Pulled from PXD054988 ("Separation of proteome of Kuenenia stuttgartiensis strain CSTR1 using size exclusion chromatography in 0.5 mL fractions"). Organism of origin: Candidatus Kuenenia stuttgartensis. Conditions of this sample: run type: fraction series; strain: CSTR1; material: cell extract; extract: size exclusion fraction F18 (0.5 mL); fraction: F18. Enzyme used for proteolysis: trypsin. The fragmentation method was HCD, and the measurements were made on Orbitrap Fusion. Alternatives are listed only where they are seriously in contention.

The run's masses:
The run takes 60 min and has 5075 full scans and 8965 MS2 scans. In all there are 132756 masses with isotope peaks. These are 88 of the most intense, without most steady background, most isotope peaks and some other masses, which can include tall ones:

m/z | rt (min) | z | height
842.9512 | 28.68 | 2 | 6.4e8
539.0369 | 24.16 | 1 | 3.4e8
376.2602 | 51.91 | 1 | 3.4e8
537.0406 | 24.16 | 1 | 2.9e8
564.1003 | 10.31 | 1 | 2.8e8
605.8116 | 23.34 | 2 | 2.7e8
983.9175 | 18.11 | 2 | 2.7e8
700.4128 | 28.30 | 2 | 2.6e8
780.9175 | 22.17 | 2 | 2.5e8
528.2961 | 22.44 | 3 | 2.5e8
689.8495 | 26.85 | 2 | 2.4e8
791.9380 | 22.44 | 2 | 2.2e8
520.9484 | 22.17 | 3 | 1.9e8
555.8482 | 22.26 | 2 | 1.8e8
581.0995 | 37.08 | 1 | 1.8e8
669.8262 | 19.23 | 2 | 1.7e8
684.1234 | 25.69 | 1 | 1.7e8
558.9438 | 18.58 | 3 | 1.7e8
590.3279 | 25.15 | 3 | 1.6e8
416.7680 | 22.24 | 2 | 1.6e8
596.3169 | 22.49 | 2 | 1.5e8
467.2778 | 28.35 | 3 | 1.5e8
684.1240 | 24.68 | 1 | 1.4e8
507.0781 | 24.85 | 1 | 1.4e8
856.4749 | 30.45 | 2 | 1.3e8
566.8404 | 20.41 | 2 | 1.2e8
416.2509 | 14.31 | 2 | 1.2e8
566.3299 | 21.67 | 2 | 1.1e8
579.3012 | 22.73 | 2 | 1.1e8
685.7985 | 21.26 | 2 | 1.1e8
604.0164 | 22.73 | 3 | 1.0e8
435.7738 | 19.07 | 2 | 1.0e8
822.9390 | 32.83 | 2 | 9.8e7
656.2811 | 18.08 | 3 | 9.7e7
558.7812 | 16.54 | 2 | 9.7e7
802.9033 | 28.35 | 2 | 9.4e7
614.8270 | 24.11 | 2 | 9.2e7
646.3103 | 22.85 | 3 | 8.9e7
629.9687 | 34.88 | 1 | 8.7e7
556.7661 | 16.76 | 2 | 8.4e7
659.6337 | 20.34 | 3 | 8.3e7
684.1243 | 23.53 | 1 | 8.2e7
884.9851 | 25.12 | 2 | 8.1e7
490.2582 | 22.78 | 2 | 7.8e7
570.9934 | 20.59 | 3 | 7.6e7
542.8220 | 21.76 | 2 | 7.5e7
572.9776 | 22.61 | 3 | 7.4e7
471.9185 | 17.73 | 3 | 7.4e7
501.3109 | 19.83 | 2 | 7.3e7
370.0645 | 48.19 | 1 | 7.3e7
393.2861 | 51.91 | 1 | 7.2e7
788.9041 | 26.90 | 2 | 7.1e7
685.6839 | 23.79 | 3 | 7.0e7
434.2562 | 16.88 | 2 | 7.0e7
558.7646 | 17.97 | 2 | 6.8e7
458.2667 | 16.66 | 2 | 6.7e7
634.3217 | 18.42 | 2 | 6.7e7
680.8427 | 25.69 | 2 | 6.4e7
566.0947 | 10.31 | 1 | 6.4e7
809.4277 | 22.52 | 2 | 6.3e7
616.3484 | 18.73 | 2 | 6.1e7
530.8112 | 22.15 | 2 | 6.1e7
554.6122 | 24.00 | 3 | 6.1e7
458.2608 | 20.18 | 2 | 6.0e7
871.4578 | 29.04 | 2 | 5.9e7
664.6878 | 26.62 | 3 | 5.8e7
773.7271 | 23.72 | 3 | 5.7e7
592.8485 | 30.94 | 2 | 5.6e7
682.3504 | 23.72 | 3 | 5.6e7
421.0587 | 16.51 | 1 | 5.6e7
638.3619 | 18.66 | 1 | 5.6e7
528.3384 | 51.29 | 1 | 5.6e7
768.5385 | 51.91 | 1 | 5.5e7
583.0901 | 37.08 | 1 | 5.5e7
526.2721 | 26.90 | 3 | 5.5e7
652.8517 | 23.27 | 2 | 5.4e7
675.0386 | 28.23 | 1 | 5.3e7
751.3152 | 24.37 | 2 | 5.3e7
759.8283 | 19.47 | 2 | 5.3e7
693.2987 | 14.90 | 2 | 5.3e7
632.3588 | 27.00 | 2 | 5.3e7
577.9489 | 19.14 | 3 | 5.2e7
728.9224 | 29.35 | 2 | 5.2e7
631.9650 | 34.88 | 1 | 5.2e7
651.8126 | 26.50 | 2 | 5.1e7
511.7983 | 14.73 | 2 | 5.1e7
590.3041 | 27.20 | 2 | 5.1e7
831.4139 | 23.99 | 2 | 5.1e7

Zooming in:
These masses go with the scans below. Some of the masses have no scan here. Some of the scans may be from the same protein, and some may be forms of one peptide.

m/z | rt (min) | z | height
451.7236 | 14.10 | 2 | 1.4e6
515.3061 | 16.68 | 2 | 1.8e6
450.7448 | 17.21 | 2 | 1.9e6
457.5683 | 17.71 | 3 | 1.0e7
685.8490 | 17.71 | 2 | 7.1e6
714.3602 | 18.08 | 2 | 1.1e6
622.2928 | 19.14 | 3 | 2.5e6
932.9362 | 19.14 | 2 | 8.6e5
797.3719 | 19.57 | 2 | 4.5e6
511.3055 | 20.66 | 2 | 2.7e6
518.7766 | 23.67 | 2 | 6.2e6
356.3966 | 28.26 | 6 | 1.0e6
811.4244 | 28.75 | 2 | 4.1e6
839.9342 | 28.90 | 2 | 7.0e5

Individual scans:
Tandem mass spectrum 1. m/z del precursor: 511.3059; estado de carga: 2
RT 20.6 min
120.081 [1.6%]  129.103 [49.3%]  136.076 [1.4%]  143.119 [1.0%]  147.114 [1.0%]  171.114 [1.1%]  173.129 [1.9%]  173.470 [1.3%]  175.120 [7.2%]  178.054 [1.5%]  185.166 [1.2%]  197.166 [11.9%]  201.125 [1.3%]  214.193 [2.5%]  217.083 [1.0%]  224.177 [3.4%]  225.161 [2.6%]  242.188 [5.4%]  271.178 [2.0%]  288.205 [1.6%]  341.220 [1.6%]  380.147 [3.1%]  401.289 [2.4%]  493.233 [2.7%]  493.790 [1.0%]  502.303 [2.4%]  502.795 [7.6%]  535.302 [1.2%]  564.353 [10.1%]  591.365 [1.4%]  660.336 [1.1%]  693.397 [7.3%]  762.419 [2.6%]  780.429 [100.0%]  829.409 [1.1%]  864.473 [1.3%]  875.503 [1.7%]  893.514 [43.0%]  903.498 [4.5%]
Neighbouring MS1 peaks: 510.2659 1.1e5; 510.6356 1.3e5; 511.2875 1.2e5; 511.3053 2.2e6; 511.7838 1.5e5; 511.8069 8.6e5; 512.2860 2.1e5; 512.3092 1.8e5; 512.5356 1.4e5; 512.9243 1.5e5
Assigned peaks:
y1	175.12
y2	288.21
y3	401.29
y4	564.35
y5	693.40
y6	780.43
y7	893.51
b2	242.19
y2-17	271.18
y6-18	762.42
y7-18	875.50
b2-18	224.18
b2-17	225.16
a2	214.19
precursor-18(2+)	502.30
precursor-17(2+)	502.80
int. IS-28	173.13
int. IS	201.13
int. SE	217.08
int. SEY	380.15
int. ISEY	493.23
imm. Y	136.08
Sequence: KISEYILR, 0.99

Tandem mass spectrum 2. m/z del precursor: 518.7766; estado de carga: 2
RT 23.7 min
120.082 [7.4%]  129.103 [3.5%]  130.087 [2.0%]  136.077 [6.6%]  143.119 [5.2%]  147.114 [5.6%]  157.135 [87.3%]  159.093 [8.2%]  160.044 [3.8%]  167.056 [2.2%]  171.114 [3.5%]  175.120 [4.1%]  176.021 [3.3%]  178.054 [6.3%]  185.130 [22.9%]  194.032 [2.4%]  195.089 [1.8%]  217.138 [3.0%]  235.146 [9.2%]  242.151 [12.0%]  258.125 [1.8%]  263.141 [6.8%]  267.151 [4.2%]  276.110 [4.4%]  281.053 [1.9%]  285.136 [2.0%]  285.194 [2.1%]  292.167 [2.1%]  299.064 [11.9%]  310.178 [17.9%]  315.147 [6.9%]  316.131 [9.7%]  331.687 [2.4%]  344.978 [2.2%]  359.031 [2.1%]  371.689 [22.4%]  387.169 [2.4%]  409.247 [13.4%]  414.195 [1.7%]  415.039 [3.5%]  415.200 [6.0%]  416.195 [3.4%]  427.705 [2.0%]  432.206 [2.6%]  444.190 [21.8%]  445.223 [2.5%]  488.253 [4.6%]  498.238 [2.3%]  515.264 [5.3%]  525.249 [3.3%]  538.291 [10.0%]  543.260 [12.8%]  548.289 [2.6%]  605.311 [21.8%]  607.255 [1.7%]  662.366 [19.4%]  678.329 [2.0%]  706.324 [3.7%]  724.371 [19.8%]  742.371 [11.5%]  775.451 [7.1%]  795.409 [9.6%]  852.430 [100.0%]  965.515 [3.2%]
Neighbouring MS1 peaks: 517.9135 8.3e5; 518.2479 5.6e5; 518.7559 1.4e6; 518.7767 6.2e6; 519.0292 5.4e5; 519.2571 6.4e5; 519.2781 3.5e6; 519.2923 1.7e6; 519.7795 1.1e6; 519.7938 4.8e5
Assigned peaks:
y1	147.11
y2	310.18
y3	409.25
y4	538.29
y5	724.37
y6	795.41
y7	852.43
y8	965.52
b2	185.13
b3	242.15
y1-18	129.10
y1-17	130.09
y2-18	292.17
a2	157.14
int. LG-28	143.12
int. LG	171.11
int. VY-28	235.15
int. AW	258.13
int. VY	263.14
int. GAW	315.15
int. WE	316.13
int. AWE	387.17
int. WEV	415.20
int. GAWE	444.19
imm. Y	136.08
imm. W	159.09
Sequence: ALGAWEVYK, 0.99

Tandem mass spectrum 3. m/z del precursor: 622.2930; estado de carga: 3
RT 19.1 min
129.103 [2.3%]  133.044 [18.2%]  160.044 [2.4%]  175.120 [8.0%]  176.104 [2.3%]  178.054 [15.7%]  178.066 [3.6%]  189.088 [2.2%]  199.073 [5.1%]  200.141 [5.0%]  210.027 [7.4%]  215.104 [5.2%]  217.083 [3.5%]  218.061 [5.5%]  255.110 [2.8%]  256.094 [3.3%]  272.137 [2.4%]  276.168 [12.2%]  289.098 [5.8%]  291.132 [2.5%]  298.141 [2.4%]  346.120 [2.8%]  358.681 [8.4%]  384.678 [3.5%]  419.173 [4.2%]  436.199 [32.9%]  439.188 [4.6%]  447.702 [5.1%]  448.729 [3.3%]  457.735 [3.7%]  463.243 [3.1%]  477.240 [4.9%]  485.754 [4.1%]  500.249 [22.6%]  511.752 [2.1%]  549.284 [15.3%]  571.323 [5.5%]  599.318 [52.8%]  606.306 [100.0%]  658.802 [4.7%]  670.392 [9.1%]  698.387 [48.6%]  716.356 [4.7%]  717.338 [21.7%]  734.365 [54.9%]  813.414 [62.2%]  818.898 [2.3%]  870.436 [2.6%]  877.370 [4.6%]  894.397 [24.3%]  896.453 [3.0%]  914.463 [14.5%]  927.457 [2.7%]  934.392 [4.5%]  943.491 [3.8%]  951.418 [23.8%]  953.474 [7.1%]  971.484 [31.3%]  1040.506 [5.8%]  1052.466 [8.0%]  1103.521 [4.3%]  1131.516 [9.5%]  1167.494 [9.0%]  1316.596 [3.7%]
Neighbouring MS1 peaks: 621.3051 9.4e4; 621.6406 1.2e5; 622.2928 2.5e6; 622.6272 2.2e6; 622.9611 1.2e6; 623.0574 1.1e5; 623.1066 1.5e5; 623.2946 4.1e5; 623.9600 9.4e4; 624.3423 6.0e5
Assigned peaks:
y1	175.12
y2	276.17
y3	436.20
y4	549.28
y5	606.31
y6	734.37
y7	894.40
y7(2+)	447.70
y8	951.42
y9	1052.47
y10	1167.49
b2	272.14
b4	500.25
b5	599.32
b6	698.39
b7	813.41
b8	914.46
b8(2+)	457.74
b9	971.48
b10	1131.52
b12	1316.60
b12(2+)	658.80
y3-17	419.17
y6-18	716.36
y6-17	717.34
y6-18(2+)	358.68
y7-17	877.37
y7-17(2+)	439.19
y8-17	934.39
b2-17	255.11
b8-18	896.45
b8-18(2+)	448.73
b9-18	953.47
b9-18(2+)	477.24
a5	571.32
a6	670.39
a9	943.49
a10	1103.52
int. DT-28	189.09
int. DT-18	199.07
int. VD	215.10
int. DT	217.08
int. GC(cam)	218.06
int. C(cam)Q	289.10
int. GC(cam)Q	346.12
imm. C(cam)	133.04
Sequence: DRVEVVDTGC(cam)QGLC(cam)TR, 0.99

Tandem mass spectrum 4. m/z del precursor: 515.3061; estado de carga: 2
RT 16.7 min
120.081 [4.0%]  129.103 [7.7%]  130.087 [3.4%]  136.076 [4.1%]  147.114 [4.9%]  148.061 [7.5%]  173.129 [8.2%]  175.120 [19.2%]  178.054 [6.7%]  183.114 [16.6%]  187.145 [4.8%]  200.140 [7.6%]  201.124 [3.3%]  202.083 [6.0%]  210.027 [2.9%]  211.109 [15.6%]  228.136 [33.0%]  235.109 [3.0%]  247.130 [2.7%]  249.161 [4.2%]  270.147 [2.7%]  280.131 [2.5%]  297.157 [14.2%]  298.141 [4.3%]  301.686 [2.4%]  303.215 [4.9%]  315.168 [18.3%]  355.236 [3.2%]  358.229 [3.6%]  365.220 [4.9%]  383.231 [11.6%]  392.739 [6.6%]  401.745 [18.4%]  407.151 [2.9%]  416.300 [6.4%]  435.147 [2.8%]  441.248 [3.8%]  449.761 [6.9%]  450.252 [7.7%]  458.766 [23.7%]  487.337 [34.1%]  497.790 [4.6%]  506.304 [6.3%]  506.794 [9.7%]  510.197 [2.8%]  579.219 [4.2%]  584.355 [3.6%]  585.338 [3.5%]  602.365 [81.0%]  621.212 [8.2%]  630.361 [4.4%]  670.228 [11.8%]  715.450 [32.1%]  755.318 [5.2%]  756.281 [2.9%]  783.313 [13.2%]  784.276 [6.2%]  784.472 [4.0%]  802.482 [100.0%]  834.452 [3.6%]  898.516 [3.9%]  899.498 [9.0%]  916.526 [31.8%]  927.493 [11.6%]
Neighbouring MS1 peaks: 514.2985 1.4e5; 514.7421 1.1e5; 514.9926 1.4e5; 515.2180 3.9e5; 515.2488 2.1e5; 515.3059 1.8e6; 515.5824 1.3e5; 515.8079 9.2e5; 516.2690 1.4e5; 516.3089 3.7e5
Assigned peaks:
y1	175.12
y2	303.22
y3	416.30
y4	487.34
y5	602.37
y5(2+)	301.69
y6	715.45
y6(2+)	358.23
y7	802.48
y7(2+)	401.75
y8	916.53
y8(2+)	458.77
b2	228.14
b3	315.17
y5-18	584.36
y5-17	585.34
y7-18	784.47
y7-18(2+)	392.74
y8-18	898.52
y8-17	899.50
y8-18(2+)	449.76
y8-17(2+)	450.25
b2-17	211.11
b3-18	297.16
b3-17	298.14
a2	200.14
precursor-18(2+)	506.30
precursor-17(2+)	506.79
int. SI-28	173.13
int. SI-18	183.11
int. SI	201.12
int. NS	202.08
Sequence: LNSIDALKR, 0.99

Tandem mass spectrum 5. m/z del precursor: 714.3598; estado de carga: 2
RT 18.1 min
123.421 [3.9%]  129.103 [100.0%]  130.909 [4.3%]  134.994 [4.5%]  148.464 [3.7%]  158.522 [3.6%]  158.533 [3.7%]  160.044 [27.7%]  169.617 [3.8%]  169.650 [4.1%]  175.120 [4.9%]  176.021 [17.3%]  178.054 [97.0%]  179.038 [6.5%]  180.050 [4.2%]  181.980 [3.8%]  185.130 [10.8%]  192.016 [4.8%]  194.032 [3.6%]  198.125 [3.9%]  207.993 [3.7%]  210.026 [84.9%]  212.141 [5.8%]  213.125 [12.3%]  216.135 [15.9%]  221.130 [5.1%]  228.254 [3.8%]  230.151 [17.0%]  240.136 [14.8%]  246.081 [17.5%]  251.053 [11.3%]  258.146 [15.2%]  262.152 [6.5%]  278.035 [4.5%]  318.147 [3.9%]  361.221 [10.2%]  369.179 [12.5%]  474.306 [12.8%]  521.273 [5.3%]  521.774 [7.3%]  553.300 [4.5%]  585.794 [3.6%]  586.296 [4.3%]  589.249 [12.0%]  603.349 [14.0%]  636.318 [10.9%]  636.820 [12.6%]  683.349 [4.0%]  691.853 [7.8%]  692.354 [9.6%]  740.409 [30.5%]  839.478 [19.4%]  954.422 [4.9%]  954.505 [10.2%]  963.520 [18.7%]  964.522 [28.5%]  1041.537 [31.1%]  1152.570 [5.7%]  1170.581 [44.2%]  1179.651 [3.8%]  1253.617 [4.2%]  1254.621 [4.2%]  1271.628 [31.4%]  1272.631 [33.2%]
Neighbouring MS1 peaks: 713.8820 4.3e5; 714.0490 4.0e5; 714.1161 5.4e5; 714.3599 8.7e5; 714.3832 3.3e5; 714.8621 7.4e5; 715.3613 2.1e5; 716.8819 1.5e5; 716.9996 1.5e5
Assigned peaks:
y1	175.12
y2	262.15
y3	361.22
y4	474.31
y5	603.35
y6	740.41
y7	839.48
y8	954.51
y9	1041.54
y9(2+)	521.27
y10	1170.58
y10(2+)	585.79
y11	1271.63
y11(2+)	636.32
b2	258.15
b5	589.25
b8	954.42
b11	1253.62
y10-18	1152.57
b2-18	240.14
b3-18	369.18
a1	129.10
a2	230.15
y10(2+) iso1	586.30
y11(2+) iso1	636.82
b11 iso1	1254.62
y11 iso1	1272.63
Sequence: (cam)-VTESDVHEIVSR, 0.65

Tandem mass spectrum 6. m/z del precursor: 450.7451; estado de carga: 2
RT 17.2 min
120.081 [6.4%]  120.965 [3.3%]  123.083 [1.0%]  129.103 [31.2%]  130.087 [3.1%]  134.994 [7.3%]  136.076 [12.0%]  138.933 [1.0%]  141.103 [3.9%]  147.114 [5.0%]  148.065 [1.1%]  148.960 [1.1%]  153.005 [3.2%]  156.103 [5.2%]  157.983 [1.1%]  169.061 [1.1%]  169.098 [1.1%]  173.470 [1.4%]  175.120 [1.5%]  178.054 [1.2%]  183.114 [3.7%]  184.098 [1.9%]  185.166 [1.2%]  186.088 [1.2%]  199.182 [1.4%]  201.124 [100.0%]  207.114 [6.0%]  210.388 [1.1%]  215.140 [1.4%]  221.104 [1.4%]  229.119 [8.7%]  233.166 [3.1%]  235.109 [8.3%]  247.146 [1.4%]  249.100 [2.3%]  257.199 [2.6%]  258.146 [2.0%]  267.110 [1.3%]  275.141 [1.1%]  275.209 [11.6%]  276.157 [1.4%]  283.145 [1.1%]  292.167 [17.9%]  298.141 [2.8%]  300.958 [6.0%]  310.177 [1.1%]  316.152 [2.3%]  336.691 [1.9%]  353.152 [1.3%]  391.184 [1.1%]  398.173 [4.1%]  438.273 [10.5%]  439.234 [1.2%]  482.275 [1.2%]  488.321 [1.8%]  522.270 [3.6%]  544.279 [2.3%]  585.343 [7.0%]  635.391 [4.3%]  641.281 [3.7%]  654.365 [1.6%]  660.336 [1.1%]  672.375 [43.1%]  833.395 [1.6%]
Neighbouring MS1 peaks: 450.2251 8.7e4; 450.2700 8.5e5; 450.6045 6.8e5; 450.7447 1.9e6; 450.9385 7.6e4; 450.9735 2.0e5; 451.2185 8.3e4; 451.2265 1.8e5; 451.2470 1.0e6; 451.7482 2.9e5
Assigned peaks:
y1	147.11
y2	275.21
y3	438.27
y4	585.34
y5	672.38
y5(2+)	336.69
b2	229.12
b3	316.15
y1-18	129.10
y1-17	130.09
y2-18	257.20
y5-18	654.37
b3-18	298.14
a2	201.12
int. SF-28	207.11
int. SF	235.11
int. YK	292.17
int. SFY	398.17
int. FYK	439.23
imm. F	120.08
imm. Y	136.08
Sequence: DISFYKK, 0.98

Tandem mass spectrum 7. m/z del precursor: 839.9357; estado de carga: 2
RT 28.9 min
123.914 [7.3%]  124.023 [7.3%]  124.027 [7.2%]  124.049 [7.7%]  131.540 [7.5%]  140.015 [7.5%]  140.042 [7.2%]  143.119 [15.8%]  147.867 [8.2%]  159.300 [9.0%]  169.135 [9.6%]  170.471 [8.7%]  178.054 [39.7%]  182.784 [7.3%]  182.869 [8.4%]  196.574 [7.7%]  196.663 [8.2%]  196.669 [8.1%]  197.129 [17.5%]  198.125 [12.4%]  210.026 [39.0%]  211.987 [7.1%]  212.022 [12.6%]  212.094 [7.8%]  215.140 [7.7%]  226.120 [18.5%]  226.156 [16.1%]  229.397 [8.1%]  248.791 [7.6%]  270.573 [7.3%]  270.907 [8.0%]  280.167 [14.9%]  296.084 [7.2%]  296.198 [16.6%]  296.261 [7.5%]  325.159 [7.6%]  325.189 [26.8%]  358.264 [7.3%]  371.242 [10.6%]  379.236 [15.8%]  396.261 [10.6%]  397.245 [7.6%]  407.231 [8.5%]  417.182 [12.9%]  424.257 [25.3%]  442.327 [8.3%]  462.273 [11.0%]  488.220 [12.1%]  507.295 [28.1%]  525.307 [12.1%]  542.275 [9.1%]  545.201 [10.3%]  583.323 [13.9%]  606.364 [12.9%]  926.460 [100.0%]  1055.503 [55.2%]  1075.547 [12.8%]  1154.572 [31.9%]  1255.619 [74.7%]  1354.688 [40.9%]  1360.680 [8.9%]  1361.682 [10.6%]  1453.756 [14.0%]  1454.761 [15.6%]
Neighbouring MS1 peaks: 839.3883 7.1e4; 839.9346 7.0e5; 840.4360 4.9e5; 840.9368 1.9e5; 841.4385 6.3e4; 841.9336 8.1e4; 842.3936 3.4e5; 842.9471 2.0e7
Assigned peaks:
y4	542.28
y8	926.46
y9	1055.50
y10	1154.57
y11	1255.62
y12	1354.69
y13	1453.76
b2	226.12
b3	325.19
b4	424.26
b5	525.31
b5-18	507.30
b6-18	606.36
a2	198.13
a4	396.26
int. PV-28	169.14
int. PV	197.13
int. PVV	296.20
int. PVVT	397.25
y13 iso1	1454.76
Sequence: (cam)-APVVTVEPMGVFYGR, 0.65

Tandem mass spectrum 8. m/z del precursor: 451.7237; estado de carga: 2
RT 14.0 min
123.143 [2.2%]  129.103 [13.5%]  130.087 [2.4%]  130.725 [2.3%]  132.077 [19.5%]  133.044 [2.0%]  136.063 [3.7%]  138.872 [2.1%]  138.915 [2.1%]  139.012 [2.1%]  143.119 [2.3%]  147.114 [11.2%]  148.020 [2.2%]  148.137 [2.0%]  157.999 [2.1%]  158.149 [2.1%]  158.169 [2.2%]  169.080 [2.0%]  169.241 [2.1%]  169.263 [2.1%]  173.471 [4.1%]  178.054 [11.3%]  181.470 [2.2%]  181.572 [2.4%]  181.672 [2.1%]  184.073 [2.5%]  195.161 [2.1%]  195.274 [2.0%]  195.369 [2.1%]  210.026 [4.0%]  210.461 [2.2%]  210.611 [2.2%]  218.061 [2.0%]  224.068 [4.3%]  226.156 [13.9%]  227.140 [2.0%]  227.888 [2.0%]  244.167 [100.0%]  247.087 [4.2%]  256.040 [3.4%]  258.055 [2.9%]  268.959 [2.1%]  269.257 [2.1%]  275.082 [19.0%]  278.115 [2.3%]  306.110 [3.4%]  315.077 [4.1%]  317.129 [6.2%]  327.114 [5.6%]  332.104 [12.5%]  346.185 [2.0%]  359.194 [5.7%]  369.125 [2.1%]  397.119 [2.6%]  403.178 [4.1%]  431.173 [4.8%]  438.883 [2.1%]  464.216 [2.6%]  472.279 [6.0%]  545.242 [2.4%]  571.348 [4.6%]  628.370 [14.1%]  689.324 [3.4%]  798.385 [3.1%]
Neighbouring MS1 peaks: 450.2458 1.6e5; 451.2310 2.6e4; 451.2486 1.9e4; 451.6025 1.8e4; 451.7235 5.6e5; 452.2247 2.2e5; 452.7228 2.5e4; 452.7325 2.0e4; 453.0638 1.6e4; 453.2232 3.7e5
Assigned peaks:
y1	147.11
y2	244.17
y3	359.19
y4	472.28
y5	571.35
y6	628.37
b2	275.08
b3	332.10
b4	431.17
y1-18	129.10
y1-17	130.09
y2-18	226.16
y2-17	227.14
b2-17	258.06
b3-17	315.08
a2	247.09
a4	403.18
int. C(cam)G	218.06
int. C(cam)GV	317.13
imm. C(cam)	133.04
Sequence: NC(cam)GVIDPK, 0.99

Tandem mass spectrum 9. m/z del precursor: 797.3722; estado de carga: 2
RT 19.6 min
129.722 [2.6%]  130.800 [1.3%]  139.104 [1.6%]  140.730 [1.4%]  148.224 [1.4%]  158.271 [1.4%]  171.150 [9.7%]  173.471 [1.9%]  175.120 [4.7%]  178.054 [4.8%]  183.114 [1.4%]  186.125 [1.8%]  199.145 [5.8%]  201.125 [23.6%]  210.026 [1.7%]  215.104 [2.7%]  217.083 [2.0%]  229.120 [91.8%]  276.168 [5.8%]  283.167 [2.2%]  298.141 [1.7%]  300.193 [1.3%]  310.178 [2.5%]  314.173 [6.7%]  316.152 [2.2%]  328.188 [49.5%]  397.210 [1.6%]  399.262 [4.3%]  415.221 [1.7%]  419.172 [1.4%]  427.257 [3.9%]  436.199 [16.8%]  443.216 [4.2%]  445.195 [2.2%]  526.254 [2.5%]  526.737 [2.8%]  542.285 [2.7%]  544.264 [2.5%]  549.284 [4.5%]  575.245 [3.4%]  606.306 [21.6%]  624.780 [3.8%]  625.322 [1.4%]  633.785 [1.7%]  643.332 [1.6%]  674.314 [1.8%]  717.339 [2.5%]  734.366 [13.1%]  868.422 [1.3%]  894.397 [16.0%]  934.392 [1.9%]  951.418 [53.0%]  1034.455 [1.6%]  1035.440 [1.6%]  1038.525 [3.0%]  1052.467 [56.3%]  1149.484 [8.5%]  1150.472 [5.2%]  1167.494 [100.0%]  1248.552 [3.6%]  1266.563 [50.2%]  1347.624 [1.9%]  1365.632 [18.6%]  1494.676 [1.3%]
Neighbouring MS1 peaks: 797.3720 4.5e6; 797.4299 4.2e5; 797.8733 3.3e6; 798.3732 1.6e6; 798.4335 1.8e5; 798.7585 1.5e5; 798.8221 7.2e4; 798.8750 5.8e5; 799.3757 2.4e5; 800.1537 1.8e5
Compared with scan 3, this peptide measures about 271.13 Da lighter. The peaks in common include scan 3's y3, y4, y5, y6, y7, y8, y9 and y10. Moved by the same mass: scan 3's b4 to 229.12 (b2 here), b5 to 328.19 (b3 here), b6 to 427.26 (b4 here), b7 to 542.29 (b5 here), b8 to 643.33 (b6 here).
Assigned peaks:
y1	175.12
y2	276.17
y3	436.20
y4	549.28
y5	606.31
y6	734.37
y7	894.40
y8	951.42
y9	1052.47
y9(2+)	526.74
y10	1167.49
y11	1266.56
y11(2+)	633.79
y12	1365.63
y13	1494.68
b2	229.12
b3	328.19
b4	427.26
b5	542.29
b6	643.33
y3-17	419.17
y6-17	717.34
y8-17	934.39
y9-18	1034.46
y9-17	1035.44
y10-18	1149.48
y10-17	1150.47
y10-18(2+)	575.25
y11-18	1248.55
y11-18(2+)	624.78
y12-18	1347.62
y12-18(2+)	674.31
b3-18	310.18
b6-18	625.32
a2	201.13
a3	300.19
a4	399.26
int. VV-28	171.15
int. VV	199.15
int. VD	215.10
int. DT	217.08
int. VDT-18	298.14
int. VVD	314.17
int. VDT	316.15
int. VVDT	415.22
int. EVVD	443.22
Sequence: VEVVDTGC(cam)QGLC(cam)TR, 0.99

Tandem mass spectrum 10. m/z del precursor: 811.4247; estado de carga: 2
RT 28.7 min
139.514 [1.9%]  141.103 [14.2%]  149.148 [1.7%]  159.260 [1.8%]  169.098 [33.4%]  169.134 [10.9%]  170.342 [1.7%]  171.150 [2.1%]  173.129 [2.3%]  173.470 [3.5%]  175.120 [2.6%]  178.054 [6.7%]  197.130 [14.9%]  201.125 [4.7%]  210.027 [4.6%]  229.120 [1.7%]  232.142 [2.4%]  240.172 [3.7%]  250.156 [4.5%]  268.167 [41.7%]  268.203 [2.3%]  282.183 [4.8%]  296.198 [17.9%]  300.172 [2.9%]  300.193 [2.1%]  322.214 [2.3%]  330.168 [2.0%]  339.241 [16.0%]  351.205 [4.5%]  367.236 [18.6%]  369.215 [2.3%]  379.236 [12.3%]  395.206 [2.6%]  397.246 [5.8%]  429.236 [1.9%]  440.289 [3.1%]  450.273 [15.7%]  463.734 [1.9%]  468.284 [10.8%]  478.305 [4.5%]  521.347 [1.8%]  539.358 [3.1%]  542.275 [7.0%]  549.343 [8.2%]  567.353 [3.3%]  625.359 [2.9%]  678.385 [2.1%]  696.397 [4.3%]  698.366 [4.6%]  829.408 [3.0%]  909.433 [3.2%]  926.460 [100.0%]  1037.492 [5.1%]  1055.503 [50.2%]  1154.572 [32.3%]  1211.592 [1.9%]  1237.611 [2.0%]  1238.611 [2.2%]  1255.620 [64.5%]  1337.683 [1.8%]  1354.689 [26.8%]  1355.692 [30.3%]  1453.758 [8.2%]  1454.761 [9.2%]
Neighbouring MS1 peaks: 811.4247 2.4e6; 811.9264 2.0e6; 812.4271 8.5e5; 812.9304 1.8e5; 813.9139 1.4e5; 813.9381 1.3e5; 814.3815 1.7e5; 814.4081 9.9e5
Assigned peaks:
y1	175.12
y2	232.14
y3	395.21
y4	542.28
y6	698.37
y7	829.41
y8	926.46
y8(2+)	463.73
y9	1055.50
y10	1154.57
y11	1255.62
y12	1354.69
y13	1453.76
b2	169.10
b3	268.17
b4	367.24
b5	468.28
b6	567.35
b7	696.40
y8-17	909.43
y9-18	1037.49
y11-18	1237.61
b3-18	250.16
b5-18	450.27
b6-18	549.34
b7-18	678.39
a2	141.10
a3	240.17
a4	339.24
a5	440.29
a6	539.36
int. PV-28	169.13
int. VT-28	173.13
int. PV	197.13
int. VT	201.13
int. VE	229.12
int. VVT-18	282.18
int. PVV	296.20
int. VVT	300.19
int. TVE	330.17
int. PVVT	397.25
int. VTVE	429.24
int. PVVTVE	625.36
y11-18 iso1	1238.61
y12 iso1	1355.69
y13 iso1	1454.76
Sequence: APVVTVEPMGVFYGR, 0.99

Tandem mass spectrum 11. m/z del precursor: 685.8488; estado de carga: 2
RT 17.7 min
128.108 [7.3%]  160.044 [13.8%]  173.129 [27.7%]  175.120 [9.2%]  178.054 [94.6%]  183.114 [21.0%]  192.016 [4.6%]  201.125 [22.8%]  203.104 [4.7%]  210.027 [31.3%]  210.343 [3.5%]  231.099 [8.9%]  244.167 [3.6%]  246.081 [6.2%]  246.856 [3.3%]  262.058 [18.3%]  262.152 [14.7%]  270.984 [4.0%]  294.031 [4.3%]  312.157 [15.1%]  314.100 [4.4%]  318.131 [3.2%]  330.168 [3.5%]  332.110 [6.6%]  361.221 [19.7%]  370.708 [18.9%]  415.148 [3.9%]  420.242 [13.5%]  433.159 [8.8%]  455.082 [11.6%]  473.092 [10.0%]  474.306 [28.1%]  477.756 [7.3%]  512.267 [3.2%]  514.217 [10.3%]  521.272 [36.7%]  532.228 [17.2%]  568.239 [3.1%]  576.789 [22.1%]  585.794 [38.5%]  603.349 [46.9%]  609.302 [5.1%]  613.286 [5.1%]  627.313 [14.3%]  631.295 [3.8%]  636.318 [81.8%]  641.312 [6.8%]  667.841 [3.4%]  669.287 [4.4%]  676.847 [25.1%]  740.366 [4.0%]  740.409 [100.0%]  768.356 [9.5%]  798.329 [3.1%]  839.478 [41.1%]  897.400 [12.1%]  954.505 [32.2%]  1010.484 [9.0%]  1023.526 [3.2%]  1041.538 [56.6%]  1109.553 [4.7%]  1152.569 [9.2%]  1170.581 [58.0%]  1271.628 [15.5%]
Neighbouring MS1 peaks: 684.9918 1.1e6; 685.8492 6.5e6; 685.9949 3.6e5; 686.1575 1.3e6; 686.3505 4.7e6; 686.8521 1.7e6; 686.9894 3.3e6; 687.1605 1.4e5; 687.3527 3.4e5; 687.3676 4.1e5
Assigned peaks:
y1	175.12
y2	262.15
y3	361.22
y4	474.31
y5	603.35
y6	740.41
y6(2+)	370.71
y7	839.48
y7(2+)	420.24
y8	954.51
y8(2+)	477.76
y9	1041.54
y9(2+)	521.27
y10	1170.58
y10(2+)	585.79
y11	1271.63
y11(2+)	636.32
b2	201.13
b3	330.17
b5	532.23
b6	631.30
b7	768.36
b8	897.40
b9	1010.48
b10	1109.55
y9-18	1023.53
y9-18(2+)	512.27
y10-18	1152.57
y10-18(2+)	576.79
y11-18(2+)	627.31
b2-18	183.11
b3-18	312.16
b5-18	514.22
b6-18	613.29
a2	173.13
a7	740.37
precursor-18(2+)	676.85
int. TE-28	203.10
int. TE	231.10
int. ESD-18	314.10
int. TES	318.13
int. ESD	332.11
int. TESD	433.16
Sequence: VTESDVHEIVSR, 0.99

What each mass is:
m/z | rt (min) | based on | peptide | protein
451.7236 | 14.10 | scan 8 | NC(cam)GVIDPK | Strongly similar to proton-translocating NADH dehydrogenase I, 51 kDa subunit (NuoF) (A0A2C9CDQ2)
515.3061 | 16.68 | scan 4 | LNSIDALKR | Strongly similar to proton-translocating NADH dehydrogenase I, 51 kDa subunit (NuoF) (A0A2C9CDQ2)
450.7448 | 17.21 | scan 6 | DISFYKK | Strongly similar to proton-translocating NADH dehydrogenase I, 51 kDa subunit (NuoF) (A0A2C9CDQ2)
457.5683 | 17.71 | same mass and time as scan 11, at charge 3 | VTESDVHEIVSR | Strongly similar to proton-translocating NADH dehydrogenase I, 51 kDa subunit (NuoF) (A0A2C9CDQ2)
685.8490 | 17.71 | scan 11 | VTESDVHEIVSR | Strongly similar to proton-translocating NADH dehydrogenase I, 51 kDa subunit (NuoF) (A0A2C9CDQ2)
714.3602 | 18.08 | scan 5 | (cam)-VTESDVHEIVSR (uncertain) | Strongly similar to proton-translocating NADH dehydrogenase I, 51 kDa subunit (NuoF) (A0A2C9CDQ2), if the peptide is right
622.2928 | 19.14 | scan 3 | DRVEVVDTGC(cam)QGLC(cam)TR | Strongly similar to proton-translocating NADH dehydrogenase I, 51 kDa subunit (NuoF) (A0A2C9CDQ2)
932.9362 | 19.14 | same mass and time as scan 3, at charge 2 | DRVEVVDTGC(cam)QGLC(cam)TR | Strongly similar to proton-translocating NADH dehydrogenase I, 51 kDa subunit (NuoF) (A0A2C9CDQ2)
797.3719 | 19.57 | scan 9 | VEVVDTGC(cam)QGLC(cam)TR | Strongly similar to proton-translocating NADH dehydrogenase I, 51 kDa subunit (NuoF) (A0A2C9CDQ2)
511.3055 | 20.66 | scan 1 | KISEYILR | Strongly similar to proton-translocating NADH dehydrogenase I, 51 kDa subunit (NuoF) (A0A2C9CDQ2)
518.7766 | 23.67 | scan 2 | ALGAWEVYK | Strongly similar to proton-translocating NADH dehydrogenase I, 51 kDa subunit (NuoF) (A0A2C9CDQ2)
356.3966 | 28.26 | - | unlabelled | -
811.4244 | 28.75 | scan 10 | APVVTVEPMGVFYGR | Strongly similar to proton-translocating NADH dehydrogenase I, 51 kDa subunit (NuoF) (A0A2C9CDQ2)
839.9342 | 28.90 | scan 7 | (cam)-APVVTVEPMGVFYGR (uncertain) | Strongly similar to proton-translocating NADH dehydrogenase I, 51 kDa subunit (NuoF) (A0A2C9CDQ2), if the peptide is right

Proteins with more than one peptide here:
- Scans 1, 2, 3, 4, 6, 8, 9, 10 and 11: 9 peptides of Strongly similar to proton-translocating NADH dehydrogenase I, 51 kDa subunit (NuoF) (nuoF_2, A0A2C9CDQ2, Kuenenia stuttgartiensis). These scans cover residues 4-12, 38-46, 59-101, 126-132 and 140-155 of its 550 residues. Scans 5 and 7 may belong here too.